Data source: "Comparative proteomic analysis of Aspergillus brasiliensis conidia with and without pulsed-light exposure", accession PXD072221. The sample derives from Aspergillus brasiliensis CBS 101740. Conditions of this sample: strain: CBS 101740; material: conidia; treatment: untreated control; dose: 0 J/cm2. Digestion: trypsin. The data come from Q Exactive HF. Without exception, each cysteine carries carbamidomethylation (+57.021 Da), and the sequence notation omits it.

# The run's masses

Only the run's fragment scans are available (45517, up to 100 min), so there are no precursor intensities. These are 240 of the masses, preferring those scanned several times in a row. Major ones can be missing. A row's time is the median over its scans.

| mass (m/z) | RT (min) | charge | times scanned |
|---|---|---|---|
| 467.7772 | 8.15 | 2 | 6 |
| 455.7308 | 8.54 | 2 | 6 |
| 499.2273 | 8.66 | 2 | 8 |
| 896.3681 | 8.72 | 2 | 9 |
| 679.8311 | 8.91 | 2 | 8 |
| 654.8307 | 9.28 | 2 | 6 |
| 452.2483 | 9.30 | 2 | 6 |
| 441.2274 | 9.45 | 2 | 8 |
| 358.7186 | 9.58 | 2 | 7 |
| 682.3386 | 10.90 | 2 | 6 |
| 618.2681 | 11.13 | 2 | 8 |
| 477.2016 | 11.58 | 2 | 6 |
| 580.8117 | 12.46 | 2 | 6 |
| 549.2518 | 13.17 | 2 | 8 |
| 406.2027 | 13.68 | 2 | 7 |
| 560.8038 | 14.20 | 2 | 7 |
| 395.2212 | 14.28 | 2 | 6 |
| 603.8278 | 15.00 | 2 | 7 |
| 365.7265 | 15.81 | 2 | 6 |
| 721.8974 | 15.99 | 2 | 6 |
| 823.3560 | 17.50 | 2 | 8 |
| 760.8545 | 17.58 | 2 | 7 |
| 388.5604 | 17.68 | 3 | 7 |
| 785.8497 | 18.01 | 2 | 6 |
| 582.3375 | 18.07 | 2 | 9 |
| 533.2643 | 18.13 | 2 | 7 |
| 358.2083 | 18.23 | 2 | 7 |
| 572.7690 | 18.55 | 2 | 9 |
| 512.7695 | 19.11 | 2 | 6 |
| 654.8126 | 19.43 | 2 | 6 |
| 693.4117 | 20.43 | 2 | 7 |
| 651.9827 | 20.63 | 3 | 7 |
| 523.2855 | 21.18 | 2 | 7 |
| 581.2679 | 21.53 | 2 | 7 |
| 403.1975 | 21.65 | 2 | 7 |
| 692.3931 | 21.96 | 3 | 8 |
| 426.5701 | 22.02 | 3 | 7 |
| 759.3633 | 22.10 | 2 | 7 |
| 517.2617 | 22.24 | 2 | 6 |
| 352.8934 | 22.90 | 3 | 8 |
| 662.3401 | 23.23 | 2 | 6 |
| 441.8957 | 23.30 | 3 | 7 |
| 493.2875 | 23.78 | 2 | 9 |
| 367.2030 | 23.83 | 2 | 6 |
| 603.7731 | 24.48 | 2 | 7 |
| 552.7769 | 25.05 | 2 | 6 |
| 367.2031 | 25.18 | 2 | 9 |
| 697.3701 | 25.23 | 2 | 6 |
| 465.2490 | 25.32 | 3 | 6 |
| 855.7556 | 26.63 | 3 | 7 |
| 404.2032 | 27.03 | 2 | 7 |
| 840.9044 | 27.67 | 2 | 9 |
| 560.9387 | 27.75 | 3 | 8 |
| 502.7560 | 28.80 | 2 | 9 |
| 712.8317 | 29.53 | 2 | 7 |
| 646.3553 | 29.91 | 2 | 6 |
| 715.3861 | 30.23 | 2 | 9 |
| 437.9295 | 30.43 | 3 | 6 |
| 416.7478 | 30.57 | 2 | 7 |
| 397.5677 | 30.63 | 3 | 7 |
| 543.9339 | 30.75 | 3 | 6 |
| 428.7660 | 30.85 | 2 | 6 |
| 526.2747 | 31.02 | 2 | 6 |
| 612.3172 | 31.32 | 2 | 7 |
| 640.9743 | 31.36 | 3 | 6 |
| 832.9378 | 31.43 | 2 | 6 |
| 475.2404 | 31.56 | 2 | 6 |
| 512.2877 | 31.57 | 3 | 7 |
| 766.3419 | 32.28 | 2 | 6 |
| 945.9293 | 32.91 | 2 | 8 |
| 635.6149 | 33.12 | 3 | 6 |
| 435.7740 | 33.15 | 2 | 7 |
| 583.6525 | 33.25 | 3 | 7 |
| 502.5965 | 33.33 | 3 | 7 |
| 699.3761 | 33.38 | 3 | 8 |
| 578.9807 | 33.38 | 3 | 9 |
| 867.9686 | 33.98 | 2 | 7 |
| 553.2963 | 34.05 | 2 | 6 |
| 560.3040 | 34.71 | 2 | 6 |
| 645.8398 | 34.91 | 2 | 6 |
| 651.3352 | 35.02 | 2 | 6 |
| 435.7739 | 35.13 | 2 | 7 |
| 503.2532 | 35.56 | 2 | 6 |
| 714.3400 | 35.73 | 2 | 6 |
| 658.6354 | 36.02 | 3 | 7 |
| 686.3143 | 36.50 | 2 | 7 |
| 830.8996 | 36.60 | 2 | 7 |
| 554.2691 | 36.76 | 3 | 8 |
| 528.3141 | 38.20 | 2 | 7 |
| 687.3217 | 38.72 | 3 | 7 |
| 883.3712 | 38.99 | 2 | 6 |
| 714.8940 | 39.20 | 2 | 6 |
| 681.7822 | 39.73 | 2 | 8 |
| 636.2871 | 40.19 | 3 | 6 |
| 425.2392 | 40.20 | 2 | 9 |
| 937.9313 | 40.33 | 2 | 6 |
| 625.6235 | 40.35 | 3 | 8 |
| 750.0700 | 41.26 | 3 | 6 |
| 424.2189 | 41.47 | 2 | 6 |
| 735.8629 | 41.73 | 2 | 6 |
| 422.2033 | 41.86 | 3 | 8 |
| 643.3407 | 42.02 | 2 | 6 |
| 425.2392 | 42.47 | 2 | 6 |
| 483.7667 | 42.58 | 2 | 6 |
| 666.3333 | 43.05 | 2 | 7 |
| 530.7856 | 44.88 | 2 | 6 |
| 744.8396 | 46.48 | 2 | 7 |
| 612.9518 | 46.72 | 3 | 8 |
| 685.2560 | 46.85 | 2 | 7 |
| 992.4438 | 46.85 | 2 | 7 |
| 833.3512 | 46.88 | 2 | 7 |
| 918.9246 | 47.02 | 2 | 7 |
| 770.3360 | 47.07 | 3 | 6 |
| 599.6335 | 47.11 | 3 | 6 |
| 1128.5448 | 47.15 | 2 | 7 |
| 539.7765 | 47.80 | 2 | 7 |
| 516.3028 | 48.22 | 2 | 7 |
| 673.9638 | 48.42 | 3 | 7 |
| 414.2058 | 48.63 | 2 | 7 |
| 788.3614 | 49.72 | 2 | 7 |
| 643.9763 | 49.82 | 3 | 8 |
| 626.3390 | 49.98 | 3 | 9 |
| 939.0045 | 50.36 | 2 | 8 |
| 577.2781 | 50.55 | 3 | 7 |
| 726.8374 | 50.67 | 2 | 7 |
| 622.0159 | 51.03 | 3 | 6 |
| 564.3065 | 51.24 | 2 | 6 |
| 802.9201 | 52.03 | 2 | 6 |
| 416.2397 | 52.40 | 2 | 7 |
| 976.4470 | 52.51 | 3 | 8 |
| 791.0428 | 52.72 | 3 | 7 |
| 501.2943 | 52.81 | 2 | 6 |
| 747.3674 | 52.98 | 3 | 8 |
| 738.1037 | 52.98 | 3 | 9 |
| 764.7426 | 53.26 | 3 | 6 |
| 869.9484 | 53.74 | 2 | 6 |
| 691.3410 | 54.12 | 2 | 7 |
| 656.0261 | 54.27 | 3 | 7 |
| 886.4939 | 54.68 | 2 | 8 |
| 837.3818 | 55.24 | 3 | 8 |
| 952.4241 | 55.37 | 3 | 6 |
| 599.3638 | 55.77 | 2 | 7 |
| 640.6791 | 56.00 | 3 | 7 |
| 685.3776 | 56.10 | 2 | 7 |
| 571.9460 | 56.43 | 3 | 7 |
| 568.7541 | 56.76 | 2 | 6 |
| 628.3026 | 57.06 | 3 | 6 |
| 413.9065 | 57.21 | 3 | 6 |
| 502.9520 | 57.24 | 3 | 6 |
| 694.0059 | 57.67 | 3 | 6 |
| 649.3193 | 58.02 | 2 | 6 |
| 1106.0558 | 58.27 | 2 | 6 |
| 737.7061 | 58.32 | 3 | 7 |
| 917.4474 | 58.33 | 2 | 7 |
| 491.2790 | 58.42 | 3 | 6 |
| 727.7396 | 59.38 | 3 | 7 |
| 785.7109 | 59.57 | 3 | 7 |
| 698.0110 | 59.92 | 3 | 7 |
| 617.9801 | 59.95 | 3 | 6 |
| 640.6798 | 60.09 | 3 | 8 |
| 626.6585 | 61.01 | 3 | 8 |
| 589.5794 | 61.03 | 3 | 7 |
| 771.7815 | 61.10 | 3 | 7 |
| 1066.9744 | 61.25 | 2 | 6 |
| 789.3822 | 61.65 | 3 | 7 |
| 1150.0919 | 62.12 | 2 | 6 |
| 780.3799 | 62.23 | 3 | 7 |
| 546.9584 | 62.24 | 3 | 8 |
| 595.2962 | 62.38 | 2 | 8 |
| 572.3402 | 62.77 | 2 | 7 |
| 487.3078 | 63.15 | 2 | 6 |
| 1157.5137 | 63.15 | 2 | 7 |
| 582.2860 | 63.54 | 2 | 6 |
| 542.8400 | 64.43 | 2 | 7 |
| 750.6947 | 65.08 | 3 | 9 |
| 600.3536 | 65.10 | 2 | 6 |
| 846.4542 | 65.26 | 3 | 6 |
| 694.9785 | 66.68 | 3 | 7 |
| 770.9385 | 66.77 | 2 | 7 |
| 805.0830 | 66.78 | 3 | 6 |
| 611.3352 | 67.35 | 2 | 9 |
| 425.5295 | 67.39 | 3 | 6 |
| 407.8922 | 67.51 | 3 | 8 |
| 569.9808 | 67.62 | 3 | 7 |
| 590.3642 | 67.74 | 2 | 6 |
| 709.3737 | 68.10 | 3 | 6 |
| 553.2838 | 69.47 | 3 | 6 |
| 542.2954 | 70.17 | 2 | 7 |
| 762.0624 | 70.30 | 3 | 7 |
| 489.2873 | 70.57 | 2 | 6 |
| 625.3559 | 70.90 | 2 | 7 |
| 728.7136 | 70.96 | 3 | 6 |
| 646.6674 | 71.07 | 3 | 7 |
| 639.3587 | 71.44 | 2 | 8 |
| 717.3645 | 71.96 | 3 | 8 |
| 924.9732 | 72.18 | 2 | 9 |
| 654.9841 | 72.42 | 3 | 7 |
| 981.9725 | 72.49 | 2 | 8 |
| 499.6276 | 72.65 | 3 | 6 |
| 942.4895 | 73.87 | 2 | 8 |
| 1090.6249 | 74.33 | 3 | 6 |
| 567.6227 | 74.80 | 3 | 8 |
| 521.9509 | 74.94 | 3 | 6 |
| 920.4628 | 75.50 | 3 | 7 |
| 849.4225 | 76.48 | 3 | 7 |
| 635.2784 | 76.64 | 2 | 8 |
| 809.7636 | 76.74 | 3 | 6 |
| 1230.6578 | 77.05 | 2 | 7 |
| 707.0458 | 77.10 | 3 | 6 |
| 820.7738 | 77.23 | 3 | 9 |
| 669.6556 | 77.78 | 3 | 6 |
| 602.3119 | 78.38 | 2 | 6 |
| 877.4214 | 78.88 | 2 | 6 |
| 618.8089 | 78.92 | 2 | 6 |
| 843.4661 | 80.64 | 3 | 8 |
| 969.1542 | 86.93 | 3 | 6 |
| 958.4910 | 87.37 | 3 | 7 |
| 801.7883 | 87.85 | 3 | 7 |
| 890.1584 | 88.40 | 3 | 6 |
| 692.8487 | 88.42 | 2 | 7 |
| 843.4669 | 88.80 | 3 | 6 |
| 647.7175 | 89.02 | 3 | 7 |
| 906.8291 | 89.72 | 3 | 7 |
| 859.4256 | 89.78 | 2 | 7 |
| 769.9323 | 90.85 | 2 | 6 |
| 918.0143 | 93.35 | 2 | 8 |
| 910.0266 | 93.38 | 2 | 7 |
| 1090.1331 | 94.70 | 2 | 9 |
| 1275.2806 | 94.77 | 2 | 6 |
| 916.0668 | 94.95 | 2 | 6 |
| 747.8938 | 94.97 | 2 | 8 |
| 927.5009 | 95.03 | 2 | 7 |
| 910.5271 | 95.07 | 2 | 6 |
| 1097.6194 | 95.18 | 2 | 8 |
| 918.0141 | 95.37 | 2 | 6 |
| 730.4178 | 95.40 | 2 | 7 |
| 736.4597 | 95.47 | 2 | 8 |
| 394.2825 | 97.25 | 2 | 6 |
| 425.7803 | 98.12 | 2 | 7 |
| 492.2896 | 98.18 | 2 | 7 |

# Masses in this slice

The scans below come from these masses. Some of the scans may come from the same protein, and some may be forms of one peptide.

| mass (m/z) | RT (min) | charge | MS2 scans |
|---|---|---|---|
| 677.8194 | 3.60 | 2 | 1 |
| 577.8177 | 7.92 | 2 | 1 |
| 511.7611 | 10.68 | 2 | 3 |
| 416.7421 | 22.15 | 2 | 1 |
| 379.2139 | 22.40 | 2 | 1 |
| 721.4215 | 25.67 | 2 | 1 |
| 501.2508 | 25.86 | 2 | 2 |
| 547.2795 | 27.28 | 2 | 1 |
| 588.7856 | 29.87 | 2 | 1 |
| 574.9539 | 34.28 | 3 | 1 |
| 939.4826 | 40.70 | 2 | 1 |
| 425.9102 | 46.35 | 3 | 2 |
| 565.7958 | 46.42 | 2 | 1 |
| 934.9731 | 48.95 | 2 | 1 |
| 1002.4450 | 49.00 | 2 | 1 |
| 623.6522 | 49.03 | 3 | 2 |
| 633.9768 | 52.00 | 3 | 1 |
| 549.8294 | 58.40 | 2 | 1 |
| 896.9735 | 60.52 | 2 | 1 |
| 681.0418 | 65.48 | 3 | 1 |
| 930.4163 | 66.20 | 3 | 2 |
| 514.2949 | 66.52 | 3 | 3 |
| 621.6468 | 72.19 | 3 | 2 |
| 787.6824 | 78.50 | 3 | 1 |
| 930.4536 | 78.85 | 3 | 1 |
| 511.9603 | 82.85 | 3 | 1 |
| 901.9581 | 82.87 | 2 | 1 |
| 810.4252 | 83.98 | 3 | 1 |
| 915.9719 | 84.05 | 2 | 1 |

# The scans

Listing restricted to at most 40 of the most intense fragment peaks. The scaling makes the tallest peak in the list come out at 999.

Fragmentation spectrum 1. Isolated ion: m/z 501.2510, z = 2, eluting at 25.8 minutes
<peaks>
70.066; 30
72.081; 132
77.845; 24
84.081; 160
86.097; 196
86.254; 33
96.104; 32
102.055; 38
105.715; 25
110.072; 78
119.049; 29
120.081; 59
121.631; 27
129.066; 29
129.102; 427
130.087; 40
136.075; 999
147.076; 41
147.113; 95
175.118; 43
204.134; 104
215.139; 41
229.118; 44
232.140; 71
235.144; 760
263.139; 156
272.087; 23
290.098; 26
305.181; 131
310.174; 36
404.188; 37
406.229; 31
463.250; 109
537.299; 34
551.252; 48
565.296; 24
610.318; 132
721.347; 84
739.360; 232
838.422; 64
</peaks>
Peptide candidates: {"YVEFGTTGK": 0.99}
Interpreted peaks:
imm. V 72.081
imm. K-NH3 84.081
imm. E 102.055
imm. F 120.081
y1-H2O 129.102
y1-NH3 130.087
imm. Y 136.075
y1 147.113
y2 204.134
int. VE 229.118
a2 235.144
b2 263.139
y3 305.181
y4 406.229
y5 463.250
y6 610.318
y7-H2O 721.347
y7 739.360
y8 838.422

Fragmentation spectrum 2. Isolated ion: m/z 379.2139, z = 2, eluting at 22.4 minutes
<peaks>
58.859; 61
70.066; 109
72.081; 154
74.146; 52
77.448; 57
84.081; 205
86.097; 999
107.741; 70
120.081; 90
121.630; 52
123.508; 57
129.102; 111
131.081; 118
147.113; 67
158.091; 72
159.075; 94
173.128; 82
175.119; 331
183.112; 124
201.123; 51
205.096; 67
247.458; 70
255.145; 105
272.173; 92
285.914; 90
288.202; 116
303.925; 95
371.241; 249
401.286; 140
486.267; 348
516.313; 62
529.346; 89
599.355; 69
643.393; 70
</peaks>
Peptide candidates: {"ASLDVPR": 0.99}
Interpreted peaks:
imm. P 70.066
imm. V 72.081
imm. L/I 86.097
a2 131.081
y1-NH3 158.091
b2 159.075
int. SL-CO 173.128
y1 175.119
int. SL-H2O 183.112
int. SL 201.123
y2-NH3 255.145
y2 272.173
y3 371.241
y4 486.267
y5 599.355

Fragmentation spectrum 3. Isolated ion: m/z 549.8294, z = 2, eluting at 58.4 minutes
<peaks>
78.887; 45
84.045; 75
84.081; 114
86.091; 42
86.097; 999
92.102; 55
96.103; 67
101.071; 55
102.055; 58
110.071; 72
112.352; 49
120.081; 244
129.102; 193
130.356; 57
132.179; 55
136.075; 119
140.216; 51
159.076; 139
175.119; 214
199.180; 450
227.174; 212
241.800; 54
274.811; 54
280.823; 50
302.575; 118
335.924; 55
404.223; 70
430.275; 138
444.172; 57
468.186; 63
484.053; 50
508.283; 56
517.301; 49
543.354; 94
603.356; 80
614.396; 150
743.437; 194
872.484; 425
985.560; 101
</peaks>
Peptide candidates: {"LLEEALGVVR": 0.99}
Interpreted peaks:
imm. E-H2O 84.045
imm. L/I 86.097
imm. E 102.055
y1 175.119
a2 199.180
b2 227.174
y4 430.275
y5 543.354
y6 614.396
y7 743.437
y8 872.484
y9 985.560

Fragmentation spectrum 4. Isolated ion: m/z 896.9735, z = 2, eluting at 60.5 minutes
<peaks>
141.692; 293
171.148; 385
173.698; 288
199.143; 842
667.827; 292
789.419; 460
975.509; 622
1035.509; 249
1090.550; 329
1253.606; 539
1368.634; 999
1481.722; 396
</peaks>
Peptide candidates: {"VVLLDYDSVQNTAVTR": 0.90}
Interpreted peaks:
a2 171.148
b2 199.143
y7 789.419
y9 975.509
y10 1090.550
y11 1253.606
y12 1368.634
y13 1481.722

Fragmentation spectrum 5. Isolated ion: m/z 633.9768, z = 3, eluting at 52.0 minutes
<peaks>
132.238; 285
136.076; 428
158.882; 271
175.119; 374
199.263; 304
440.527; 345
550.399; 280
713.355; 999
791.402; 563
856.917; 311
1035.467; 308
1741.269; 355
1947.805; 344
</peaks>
Peptide candidates: {"GEMGVFLVSDGSERPYR isolated at M+1": 0.90}
Interpreted peaks:
imm. Y 136.076
y1 175.119
y12^2 713.355
y14^2 791.402
y15^2 856.917
b10 1035.467

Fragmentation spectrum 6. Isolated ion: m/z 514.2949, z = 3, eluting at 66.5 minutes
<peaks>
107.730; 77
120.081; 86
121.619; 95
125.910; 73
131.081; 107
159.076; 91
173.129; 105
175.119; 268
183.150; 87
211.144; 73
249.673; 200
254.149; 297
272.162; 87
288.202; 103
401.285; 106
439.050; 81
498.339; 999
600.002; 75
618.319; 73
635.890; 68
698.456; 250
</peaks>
Peptide candidates: {"SAIEVLAEVMPILR": 0.90}
Interpreted peaks:
a2 131.081
b2 159.076
y1 175.119
int. PI-CO 183.150
int. PI 211.144
y4^2 249.673
b3-H2O 254.149
b3 272.162
y2 288.202
y3 401.285
y4 498.339

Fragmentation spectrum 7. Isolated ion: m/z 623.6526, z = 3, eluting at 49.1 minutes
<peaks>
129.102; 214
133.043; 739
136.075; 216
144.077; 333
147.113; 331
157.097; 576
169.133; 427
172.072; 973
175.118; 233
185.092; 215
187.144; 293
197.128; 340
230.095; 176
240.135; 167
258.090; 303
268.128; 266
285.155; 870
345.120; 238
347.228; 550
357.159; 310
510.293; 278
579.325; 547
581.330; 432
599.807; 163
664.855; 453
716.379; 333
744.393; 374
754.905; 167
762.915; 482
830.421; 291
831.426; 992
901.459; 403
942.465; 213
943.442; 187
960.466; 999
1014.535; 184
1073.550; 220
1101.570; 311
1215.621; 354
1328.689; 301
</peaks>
Peptide candidates: {"SPCPVLNSLANHGYIAR": 0.99}
Interpreted peaks:
imm. C(cam) 133.043
imm. Y 136.075
a2 157.097
y1 175.118
b2 185.092
b3 345.120
int. CPV 357.159
y5 579.325
y11-NH3^2 599.807
y12^2 664.855
y6 716.379
y14^2 762.915
y7 830.421
y8 901.459
y9 1014.535
y10 1101.570
y11 1215.621
y12 1328.689
Probably co-isolated: NGLESYAYSLK (2+), giving y1 147.113, b2 172.072, b3 285.155, y3 347.228, y4 510.293, y5 581.330, y6 744.393, y7 831.426, y8 960.466, y9 1073.550

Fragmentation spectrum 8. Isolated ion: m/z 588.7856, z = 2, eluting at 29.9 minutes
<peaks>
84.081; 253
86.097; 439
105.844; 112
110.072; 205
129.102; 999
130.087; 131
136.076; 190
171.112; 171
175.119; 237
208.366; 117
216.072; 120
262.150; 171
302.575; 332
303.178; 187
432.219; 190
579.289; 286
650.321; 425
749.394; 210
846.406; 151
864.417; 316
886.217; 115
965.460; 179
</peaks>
Peptide candidates: {"NPTDVAFEQR": 0.99}
Interpreted peaks:
y1 175.119
y2 303.178
y3 432.219
y4 579.289
y5 650.321
y6 749.394
y7-H2O 846.406
y7 864.417
y8 965.460

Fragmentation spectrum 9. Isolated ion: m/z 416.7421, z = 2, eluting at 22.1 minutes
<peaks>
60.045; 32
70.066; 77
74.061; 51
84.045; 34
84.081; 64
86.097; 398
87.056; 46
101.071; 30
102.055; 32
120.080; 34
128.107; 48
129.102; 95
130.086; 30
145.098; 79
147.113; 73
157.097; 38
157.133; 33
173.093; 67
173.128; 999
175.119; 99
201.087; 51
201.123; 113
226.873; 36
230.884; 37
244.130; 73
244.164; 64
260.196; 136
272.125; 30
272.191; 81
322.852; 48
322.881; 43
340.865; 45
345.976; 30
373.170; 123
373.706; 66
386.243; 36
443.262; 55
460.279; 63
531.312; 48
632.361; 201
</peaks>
Peptide candidates: {"SITAAELK": 0.99}
Interpreted peaks:
a1 60.045
imm. T 74.061
imm. E-H2O 84.045
imm. K-NH3 84.081
imm. L/I 86.097
imm. E 102.055
y1-H2O 129.102
y1-NH3 130.086
int. TA-CO 145.098
y1 147.113
int. TA 173.093
a2 173.128
int. AE 201.087
b2 201.123
int. TAA 244.130
y2 260.196
int. AAE 272.125
int. TAAE 373.170
y4 460.279
y5 531.312
y6 632.361

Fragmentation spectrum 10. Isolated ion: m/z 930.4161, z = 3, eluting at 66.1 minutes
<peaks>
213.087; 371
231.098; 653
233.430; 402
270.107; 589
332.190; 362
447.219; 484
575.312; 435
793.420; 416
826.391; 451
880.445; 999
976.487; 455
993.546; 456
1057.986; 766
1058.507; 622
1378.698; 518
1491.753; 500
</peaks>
Peptide candidates: {"GETEEEYNWCLEQQLSAFKDGQK": 0.90}
Interpreted peaks:
int. ET-H2O 213.087
int. ET 231.098
b3-H2O 270.107
y3 332.190
y4 447.219
y5 575.312
y7 793.420
y8 880.445
y16^2 976.487
y9 993.546
y17^2 1057.986
y12 1378.698
y13 1491.753

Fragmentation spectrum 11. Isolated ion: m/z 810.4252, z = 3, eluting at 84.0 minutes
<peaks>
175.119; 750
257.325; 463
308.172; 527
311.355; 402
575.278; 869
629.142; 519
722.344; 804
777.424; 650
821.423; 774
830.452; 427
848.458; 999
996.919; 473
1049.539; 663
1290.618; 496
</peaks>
Peptide candidates: {"GHLLADAVAIIGTM[+15.9949]DLVFGEVDR isolated at M+1": 0.90}
Interpreted peaks:
y1 175.119
b3 308.172
y5 575.278
y6 722.344
b8 777.424
y7 821.423
b9-H2O 830.452
b9 848.458
y9 1049.539

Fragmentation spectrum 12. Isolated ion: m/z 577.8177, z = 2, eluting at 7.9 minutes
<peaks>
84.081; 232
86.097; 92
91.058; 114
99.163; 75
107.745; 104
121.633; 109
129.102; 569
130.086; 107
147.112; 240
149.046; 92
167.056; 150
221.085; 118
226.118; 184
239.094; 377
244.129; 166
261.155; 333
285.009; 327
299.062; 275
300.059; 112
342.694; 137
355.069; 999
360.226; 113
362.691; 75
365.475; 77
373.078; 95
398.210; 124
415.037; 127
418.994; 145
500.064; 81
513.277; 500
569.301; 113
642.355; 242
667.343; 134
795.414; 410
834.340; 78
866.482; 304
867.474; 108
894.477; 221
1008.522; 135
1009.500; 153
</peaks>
Peptide candidates: {"AGLRDPGQVNK": 0.99}
Interpreted peaks:
imm. K-NH3 84.081
imm. L/I 86.097
y1-H2O 129.102
y1-NH3 130.086
y1 147.112
y2-NH3 244.129
y2 261.155
y3 360.226
b8^2 398.210
b5 513.277
precursor-NH3^2 569.301
y6 642.355
b7 667.343
b8 795.414
a9 866.482
b9 894.477
b10 1008.522

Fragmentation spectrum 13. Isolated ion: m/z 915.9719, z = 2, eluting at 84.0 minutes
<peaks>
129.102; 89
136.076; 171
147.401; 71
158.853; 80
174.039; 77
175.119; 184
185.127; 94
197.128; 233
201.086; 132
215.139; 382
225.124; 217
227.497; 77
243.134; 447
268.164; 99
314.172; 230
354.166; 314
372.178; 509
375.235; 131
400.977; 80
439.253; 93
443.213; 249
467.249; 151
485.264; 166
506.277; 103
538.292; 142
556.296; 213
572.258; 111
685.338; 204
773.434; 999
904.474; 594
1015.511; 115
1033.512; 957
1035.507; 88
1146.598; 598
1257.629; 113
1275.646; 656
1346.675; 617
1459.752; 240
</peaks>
Peptide candidates: {"EIELAEIEMPGLMSIR": 0.99}
Interpreted peaks:
y1 175.119
int. LA 185.127
int. AE 201.086
a2 215.139
b2-H2O 225.124
b2 243.134
int. PGL 268.164
int. ELA 314.172
b3-H2O 354.166
b3 372.178
y3 375.235
int. ELAE 443.213
b4-H2O 467.249
b4 485.264
y4 506.277
b5-H2O 538.292
b5 556.296
b6 685.338
y7 773.434
y8 904.474
y9-H2O 1015.511
y9 1033.512
y10 1146.598
y11-H2O 1257.629
y11 1275.646
y12 1346.675
y13 1459.752

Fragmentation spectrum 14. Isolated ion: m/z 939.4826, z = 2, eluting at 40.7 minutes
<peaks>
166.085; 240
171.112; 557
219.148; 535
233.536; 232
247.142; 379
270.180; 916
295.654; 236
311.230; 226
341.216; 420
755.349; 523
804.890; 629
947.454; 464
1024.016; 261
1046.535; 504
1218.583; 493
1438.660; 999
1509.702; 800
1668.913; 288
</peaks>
Peptide candidates: {"VAVVAGYGDVGKGCADALR": 0.90}
Interpreted peaks:
b2 171.112
b3 270.180
int. AVVA 341.216
y15^2 755.349
y16^2 804.890
y9 947.454
y10 1046.535
y12 1218.583
y14 1438.660
y15 1509.702

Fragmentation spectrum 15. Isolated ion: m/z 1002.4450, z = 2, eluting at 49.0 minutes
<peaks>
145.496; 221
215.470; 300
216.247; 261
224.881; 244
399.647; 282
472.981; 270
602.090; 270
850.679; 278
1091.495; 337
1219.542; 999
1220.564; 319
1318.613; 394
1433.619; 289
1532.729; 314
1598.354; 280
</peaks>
Peptide candidates: {"EGPSEADVGAALESEDSGAGR": 0.60}
Interpreted peaks:
y11 1091.495
y13 1219.542
y14 1318.613

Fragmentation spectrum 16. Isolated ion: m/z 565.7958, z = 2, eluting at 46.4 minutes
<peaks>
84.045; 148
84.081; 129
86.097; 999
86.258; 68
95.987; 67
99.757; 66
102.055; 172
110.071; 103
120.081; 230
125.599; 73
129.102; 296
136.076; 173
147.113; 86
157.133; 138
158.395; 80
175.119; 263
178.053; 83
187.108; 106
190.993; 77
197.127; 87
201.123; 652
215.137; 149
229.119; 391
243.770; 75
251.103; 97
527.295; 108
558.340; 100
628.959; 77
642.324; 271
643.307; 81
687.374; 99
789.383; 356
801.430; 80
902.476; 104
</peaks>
Peptide candidates: {"DLLFDATHAK": 0.95}
Interpreted peaks:
imm. K-NH3 84.081
imm. L/I 86.097
imm. H 110.071
imm. F 120.081
y1-H2O 129.102
y1 147.113
a2 201.123
b2 229.119
y5 527.295
y6 642.324
y7 789.383
y8 902.476

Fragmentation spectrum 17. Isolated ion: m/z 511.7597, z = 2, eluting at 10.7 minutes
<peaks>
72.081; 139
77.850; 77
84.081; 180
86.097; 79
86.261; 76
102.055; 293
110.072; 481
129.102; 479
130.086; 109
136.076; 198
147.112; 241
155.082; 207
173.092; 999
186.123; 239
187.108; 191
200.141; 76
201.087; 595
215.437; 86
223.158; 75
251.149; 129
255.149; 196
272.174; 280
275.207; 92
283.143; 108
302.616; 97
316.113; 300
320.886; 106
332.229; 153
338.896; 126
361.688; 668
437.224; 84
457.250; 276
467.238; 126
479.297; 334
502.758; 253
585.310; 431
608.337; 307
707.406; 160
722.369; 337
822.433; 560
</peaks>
Peptide candidates: {"AEDVEFGKK": 0.99}
Interpreted peaks:
imm. V 72.081
imm. K-NH3 84.081
imm. E 102.055
y1-H2O 129.102
y1-NH3 130.086
y1 147.112
a2 173.092
int. GK 186.123
b2 201.087
y2 275.207
b3 316.113
y3 332.229
y8-H2O^2 467.238
y4 479.297
precursor-H2O^2 502.758
y5 608.337
y6 707.406
y7 822.433

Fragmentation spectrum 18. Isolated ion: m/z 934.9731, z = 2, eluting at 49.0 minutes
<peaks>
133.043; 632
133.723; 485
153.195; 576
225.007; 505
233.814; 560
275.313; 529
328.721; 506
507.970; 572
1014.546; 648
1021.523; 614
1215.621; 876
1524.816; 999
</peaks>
Peptide candidates: {"SPCPVLNSLANHGYIAR": 0.60}
Interpreted peaks:
imm. C(cam) 133.043
y9 1014.546
b10-H2O 1021.523
y11 1215.621
y14 1524.816

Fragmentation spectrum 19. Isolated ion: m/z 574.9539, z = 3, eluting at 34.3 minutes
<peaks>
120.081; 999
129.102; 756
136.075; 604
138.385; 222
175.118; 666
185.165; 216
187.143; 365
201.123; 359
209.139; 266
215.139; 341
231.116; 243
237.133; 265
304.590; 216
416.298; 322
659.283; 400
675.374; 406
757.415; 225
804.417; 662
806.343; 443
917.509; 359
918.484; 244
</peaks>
Peptide candidates: {"HVGDSYFLESGDKIR": 0.99}
Interpreted peaks:
imm. F 120.081
imm. Y 136.075
y1 175.118
a2 209.139
b2 237.133
y3 416.298
y6 675.374
y7 804.417
b7 806.343
y8 917.509

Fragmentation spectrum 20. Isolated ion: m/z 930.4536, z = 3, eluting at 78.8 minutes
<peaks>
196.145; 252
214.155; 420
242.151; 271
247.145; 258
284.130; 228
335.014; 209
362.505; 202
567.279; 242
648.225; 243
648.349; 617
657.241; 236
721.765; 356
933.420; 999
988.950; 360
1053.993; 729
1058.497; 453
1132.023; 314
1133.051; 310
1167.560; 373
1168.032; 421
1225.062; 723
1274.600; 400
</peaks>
Peptide candidates: {"QLVDAGVLQPGEAANDDRDFENLFR": 0.90}
Interpreted peaks:
a2 214.155
b2 242.151
b6-NH3 567.279
y16^2 933.420
y17-NH3^2 988.950
y18^2 1053.993
y20^2 1132.023
y21^2 1167.560
y22^2 1225.062
y23^2 1274.600

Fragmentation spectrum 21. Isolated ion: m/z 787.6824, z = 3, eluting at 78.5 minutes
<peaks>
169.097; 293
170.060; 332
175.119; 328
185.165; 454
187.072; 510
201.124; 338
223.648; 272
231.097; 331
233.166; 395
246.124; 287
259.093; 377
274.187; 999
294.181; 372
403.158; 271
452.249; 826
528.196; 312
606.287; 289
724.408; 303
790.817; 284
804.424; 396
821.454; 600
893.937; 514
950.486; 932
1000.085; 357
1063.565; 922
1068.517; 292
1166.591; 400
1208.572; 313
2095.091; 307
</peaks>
Compared with scan 10, the neutral mass is about 428.20 Da lighter. Moved by the same mass: scan 10's y8 to 452.249 (y4 here), y12 to 950.486 (y8 here), y13 to 1063.565 (y9 here).
Peptide candidates: {"GETEEEYNWCLEQQLSAFK": 0.90}
Interpreted peaks:
b2 187.072
y2 294.181
y4 452.249
b5-H2O 528.196
y7-NH3 804.424
y7 821.454
y8 950.486
y9 1063.565

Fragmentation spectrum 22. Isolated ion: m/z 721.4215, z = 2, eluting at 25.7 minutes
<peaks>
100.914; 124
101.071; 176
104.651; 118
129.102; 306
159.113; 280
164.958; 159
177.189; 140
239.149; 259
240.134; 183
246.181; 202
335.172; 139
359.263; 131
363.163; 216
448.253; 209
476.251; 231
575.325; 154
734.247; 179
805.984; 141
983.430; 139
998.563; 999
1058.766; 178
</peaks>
Peptide candidates: unidentified

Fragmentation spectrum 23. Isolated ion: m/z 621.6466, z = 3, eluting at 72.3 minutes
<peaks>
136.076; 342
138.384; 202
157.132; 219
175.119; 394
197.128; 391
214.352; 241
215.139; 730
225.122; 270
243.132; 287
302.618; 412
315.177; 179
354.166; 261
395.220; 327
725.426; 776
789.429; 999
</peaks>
Peptide candidates: {"EIELAEIEM[+15.9949]PGLM[+15.9949]SIR": 0.60}
Interpreted peaks:
y1 175.119
a2 215.139
b2-H2O 225.122
b2 243.132
b3-H2O 354.166
y7^2 395.220
y7-CH4SO 725.426
y7 789.429

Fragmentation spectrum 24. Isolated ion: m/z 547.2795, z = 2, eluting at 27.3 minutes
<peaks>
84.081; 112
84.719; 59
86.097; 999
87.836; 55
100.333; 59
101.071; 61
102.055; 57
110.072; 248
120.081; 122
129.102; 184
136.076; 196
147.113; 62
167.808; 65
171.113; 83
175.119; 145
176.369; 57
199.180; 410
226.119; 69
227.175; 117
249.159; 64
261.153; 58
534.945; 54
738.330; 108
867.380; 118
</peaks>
Peptide candidates: {"ILESNFENK": 0.95}
Interpreted peaks:
imm. K-NH3 84.081
imm. L/I 86.097
imm. E 102.055
imm. F 120.081
y1-H2O 129.102
y1 147.113
a2 199.180
b2 227.175
y2 261.153
y6 738.330
y7 867.380

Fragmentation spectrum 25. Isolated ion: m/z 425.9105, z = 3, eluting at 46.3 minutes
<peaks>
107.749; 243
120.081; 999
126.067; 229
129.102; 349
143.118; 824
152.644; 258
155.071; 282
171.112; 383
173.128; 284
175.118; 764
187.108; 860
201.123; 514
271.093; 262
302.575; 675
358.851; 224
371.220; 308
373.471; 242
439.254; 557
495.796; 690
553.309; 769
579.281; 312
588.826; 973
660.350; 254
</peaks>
Peptide candidates: {"VADISLAAFGRR": 0.90}
Interpreted peaks:
imm. F 120.081
a2 143.118
b2 171.112
int. IS-CO 173.128
y1 175.118
int. IS 201.123
y8^2 439.254
y9^2 495.796
y10^2 553.309
y11^2 588.826

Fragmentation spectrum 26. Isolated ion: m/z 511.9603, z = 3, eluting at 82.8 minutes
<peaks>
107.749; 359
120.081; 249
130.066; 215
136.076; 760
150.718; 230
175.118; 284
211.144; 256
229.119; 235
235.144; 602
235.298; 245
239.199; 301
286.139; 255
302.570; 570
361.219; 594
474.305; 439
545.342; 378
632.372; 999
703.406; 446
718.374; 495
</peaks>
Peptide candidates: {"YVGLGLDIASALVSR": 0.99}
Interpreted peaks:
imm. Y 136.076
y1 175.118
int. LD 229.119
a2 235.144
int. GLD 286.139
y3 361.219
y4 474.305
y5 545.342
y6 632.372
y7 703.406
b7 718.374

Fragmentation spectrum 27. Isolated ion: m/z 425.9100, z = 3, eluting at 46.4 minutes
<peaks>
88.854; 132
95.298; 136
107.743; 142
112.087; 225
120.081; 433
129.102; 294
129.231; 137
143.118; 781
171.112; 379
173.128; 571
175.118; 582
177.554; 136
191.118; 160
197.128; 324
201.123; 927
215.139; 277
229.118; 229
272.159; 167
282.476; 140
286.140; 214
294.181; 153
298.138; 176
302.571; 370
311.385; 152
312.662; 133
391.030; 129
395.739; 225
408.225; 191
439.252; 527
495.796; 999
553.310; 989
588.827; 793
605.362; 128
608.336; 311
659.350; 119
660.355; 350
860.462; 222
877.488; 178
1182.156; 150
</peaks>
The same precursor as scan 25 and at about the same time. Recurring here: that scan's b2, y1, y8^2, y9^2, y10^2 and y11^2.
Peptide candidates: {"VADISLAAFGRR": 0.99}
Interpreted peaks:
imm. R-NH3 112.087
imm. F 120.081
a2 143.118
b2 171.112
int. IS-CO 173.128
y1 175.118
int. IS 201.123
int. DI 229.118
int. SLA 272.159
b3 286.140
y7^2 395.739
y8^2 439.252
y9^2 495.796
y10^2 553.310
y11^2 588.827
y6-NH3 660.355
y8-NH3 860.462
y8 877.488

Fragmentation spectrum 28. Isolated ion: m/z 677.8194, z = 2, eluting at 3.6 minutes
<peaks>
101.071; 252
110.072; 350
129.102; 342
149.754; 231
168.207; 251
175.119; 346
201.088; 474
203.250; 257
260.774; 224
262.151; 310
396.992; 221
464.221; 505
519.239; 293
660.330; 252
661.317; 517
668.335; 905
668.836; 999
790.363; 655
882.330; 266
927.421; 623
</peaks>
Peptide candidates: {"AEVQHEAQAESR": 0.99}
Interpreted peaks:
imm. Q 101.071
imm. H 110.072
y1 175.119
b2 201.088
y2 262.151
y8^2 464.221
y9-H2O^2 519.239
y6 661.317
y7 790.363
y8 927.421

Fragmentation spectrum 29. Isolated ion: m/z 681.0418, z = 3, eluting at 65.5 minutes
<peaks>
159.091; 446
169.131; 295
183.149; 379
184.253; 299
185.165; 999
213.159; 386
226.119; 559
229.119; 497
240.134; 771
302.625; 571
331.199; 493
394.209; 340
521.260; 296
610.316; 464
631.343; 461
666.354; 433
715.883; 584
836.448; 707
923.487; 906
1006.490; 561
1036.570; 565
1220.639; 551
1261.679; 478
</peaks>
Peptide candidates: {"VEAPAAAPAPQLSGLQLYSR isolated at M+2": 0.90}
Interpreted peaks:
b2 229.119
int. APA 240.134
b7 610.316
y11^2 631.343
y5 666.354
y7 836.448
y8 923.487
y9 1036.570
y11 1261.679

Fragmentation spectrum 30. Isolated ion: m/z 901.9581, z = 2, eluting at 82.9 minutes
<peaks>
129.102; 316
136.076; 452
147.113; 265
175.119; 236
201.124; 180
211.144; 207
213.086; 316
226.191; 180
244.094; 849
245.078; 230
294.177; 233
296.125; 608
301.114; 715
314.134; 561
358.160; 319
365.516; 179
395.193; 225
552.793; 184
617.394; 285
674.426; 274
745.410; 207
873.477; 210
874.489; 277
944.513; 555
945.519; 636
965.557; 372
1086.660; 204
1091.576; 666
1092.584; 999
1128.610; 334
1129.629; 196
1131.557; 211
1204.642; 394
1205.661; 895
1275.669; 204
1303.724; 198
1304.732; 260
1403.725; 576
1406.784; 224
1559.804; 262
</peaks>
Peptide candidates: {"NEGVGAFYSGFGPILFK": 0.99}
Interpreted peaks:
y1-H2O 129.102
imm. Y 136.076
y1 147.113
b2 244.094
y2 294.177
b3 301.114
y5 617.394
y6 674.426
y9 965.557
y10 1128.610
y11 1275.669
y13 1403.725
y15 1559.804

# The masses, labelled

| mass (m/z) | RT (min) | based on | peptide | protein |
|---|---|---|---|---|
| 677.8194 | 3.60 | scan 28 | AEVQHEAQAESR | SH3 domain-containing protein (A0A1L9UJS9) |
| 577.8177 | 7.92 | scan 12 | AGLRDPGQVNK | Heme haloperoxidase family profile domain-containing protein (A0A1L9UVW2) |
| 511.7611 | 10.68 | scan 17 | AEDVEFGKK | Adenosylhomocysteinase (A0A1L9UR08) |
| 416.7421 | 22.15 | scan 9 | SITAAELK | Heme haloperoxidase family profile domain-containing protein (A0A1L9UVW2) |
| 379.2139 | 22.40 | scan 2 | ASLDVPR | SH3 domain-containing protein (A0A1L9UJS9) |
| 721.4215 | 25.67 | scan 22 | unknown | - |
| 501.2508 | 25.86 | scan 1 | YVEFGTTGK | Adenosylhomocysteinase (A0A1L9UR08) |
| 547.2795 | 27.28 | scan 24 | ILESNFENK | Isocitrate lyase (A0A1L9USA5) |
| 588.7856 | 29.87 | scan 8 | NPTDVAFEQR | SH3 domain-containing protein (A0A1L9UJS9) |
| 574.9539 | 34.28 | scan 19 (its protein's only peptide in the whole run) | HVGDSYFLESGDKIR | Fe2OG dioxygenase domain-containing protein (A0A1L9ULR8) (rests on one peptide) |
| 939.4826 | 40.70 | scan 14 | VAVVAGYGDVGKGCADALR | Adenosylhomocysteinase (A0A1L9UR08) |
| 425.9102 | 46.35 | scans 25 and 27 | VADISLAAFGRR | Adenosylhomocysteinase (A0A1L9UR08) |
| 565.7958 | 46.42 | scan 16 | DLLFDATHAK | Oxysterol-binding protein (A0A1L9UM76) |
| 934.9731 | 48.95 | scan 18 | SPCPVLNSLANHGYIAR (uncertain) | Heme haloperoxidase family profile domain-containing protein (A0A1L9UVW2), if the peptide is right |
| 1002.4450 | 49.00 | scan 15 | EGPSEADVGAALESEDSGAGR (uncertain) | NADH-quinone oxidoreductase subunit D domain-containing protein (A0A1L9UXA8), if the peptide is right |
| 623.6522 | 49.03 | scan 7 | SPCPVLNSLANHGYIAR | Heme haloperoxidase family profile domain-containing protein (A0A1L9UVW2) |
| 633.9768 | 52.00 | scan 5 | GEMGVFLVSDGSERPYR isolated at M+1 | NADH-quinone oxidoreductase subunit D domain-containing protein (A0A1L9UXA8) |
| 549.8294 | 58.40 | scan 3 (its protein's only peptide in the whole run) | LLEEALGVVR | Vacuolar protein sorting-associated protein 35 (A0A1L9UJU0) (rests on one peptide) |
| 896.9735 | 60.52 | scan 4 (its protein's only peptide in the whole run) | VVLLDYDSVQNTAVTR | Cytidyltransferase-like domain-containing protein (A0A1L9UHP8) (rests on one peptide) |
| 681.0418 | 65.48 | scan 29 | VEAPAAAPAPQLSGLQLYSR isolated at M+2 | Uncharacterized protein (A0A1L9URQ8) |
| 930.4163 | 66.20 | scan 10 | GETEEEYNWCLEQQLSAFKDGQK | Adenosylhomocysteinase (A0A1L9UR08) |
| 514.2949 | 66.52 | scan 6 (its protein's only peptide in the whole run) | SAIEVLAEVMPILR | L-lactate dehydrogenase (cytochrome) (A0A1L9UZ80) (rests on one peptide) |
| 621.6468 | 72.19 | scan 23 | EIELAEIEM[+15.9949]PGLM[+15.9949]SIR (uncertain) | Adenosylhomocysteinase (A0A1L9UR08), if the peptide is right |
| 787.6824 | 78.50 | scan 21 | GETEEEYNWCLEQQLSAFK | Adenosylhomocysteinase (A0A1L9UR08) |
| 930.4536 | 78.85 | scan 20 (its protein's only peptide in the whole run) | QLVDAGVLQPGEAANDDRDFENLFR | SAC domain-containing protein (A0A1L9UHU8) (rests on one peptide) |
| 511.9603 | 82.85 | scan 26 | YVGLGLDIASALVSR | Heme haloperoxidase family profile domain-containing protein (A0A1L9UVW2) |
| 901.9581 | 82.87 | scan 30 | NEGVGAFYSGFGPILFK | Uncharacterized protein (A0A1L9URQ8) |
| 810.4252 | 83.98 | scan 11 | GHLLADAVAIIGTM[+15.9949]DLVFGEVDR isolated at M+1 | NADH-quinone oxidoreductase subunit D domain-containing protein (A0A1L9UXA8) |
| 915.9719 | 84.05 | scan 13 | EIELAEIEMPGLMSIR | Adenosylhomocysteinase (A0A1L9UR08) |

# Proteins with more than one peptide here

- Scans 1, 10, 13, 14, 17, 21, 25 and 27: 7 peptides of Adenosylhomocysteinase (ASPBRDRAFT_523937, A0A1L9UR08). These scans cover residues 10-37, 105-127, 218-236 and 378-395 of its 449 residues. Scan 23 may belong here too.
- Scans 2, 8 and 28: 3 peptides of SH3 domain-containing protein (ASPBRDRAFT_125583, A0A1L9UJS9). These scans cover residues 405-416, 929-935 and 1027-1036 of its 1208 residues.
- Scans 5 and 11: 2 peptides of NADH-quinone oxidoreductase subunit D domain-containing protein (ASPBRDRAFT_116210, A0A1L9UXA8). These scans cover residues 418-434 and 454-476 of its 476 residues. Scan 15 may belong here too.
- Scans 7, 9, 12 and 26: 4 peptides of Heme haloperoxidase family profile domain-containing protein (ASPBRDRAFT_192007, A0A1L9UVW2). These scans cover residues 18-34, 38-45, 50-64 and 83-93 of its 244 residues. Scan 18 may belong here too.
- Scans 29 and 30: 2 peptides of Uncharacterized protein (ASPBRDRAFT_62951, A0A1L9URQ8). These scans cover residues 7-26 and 170-186 of its 314 residues.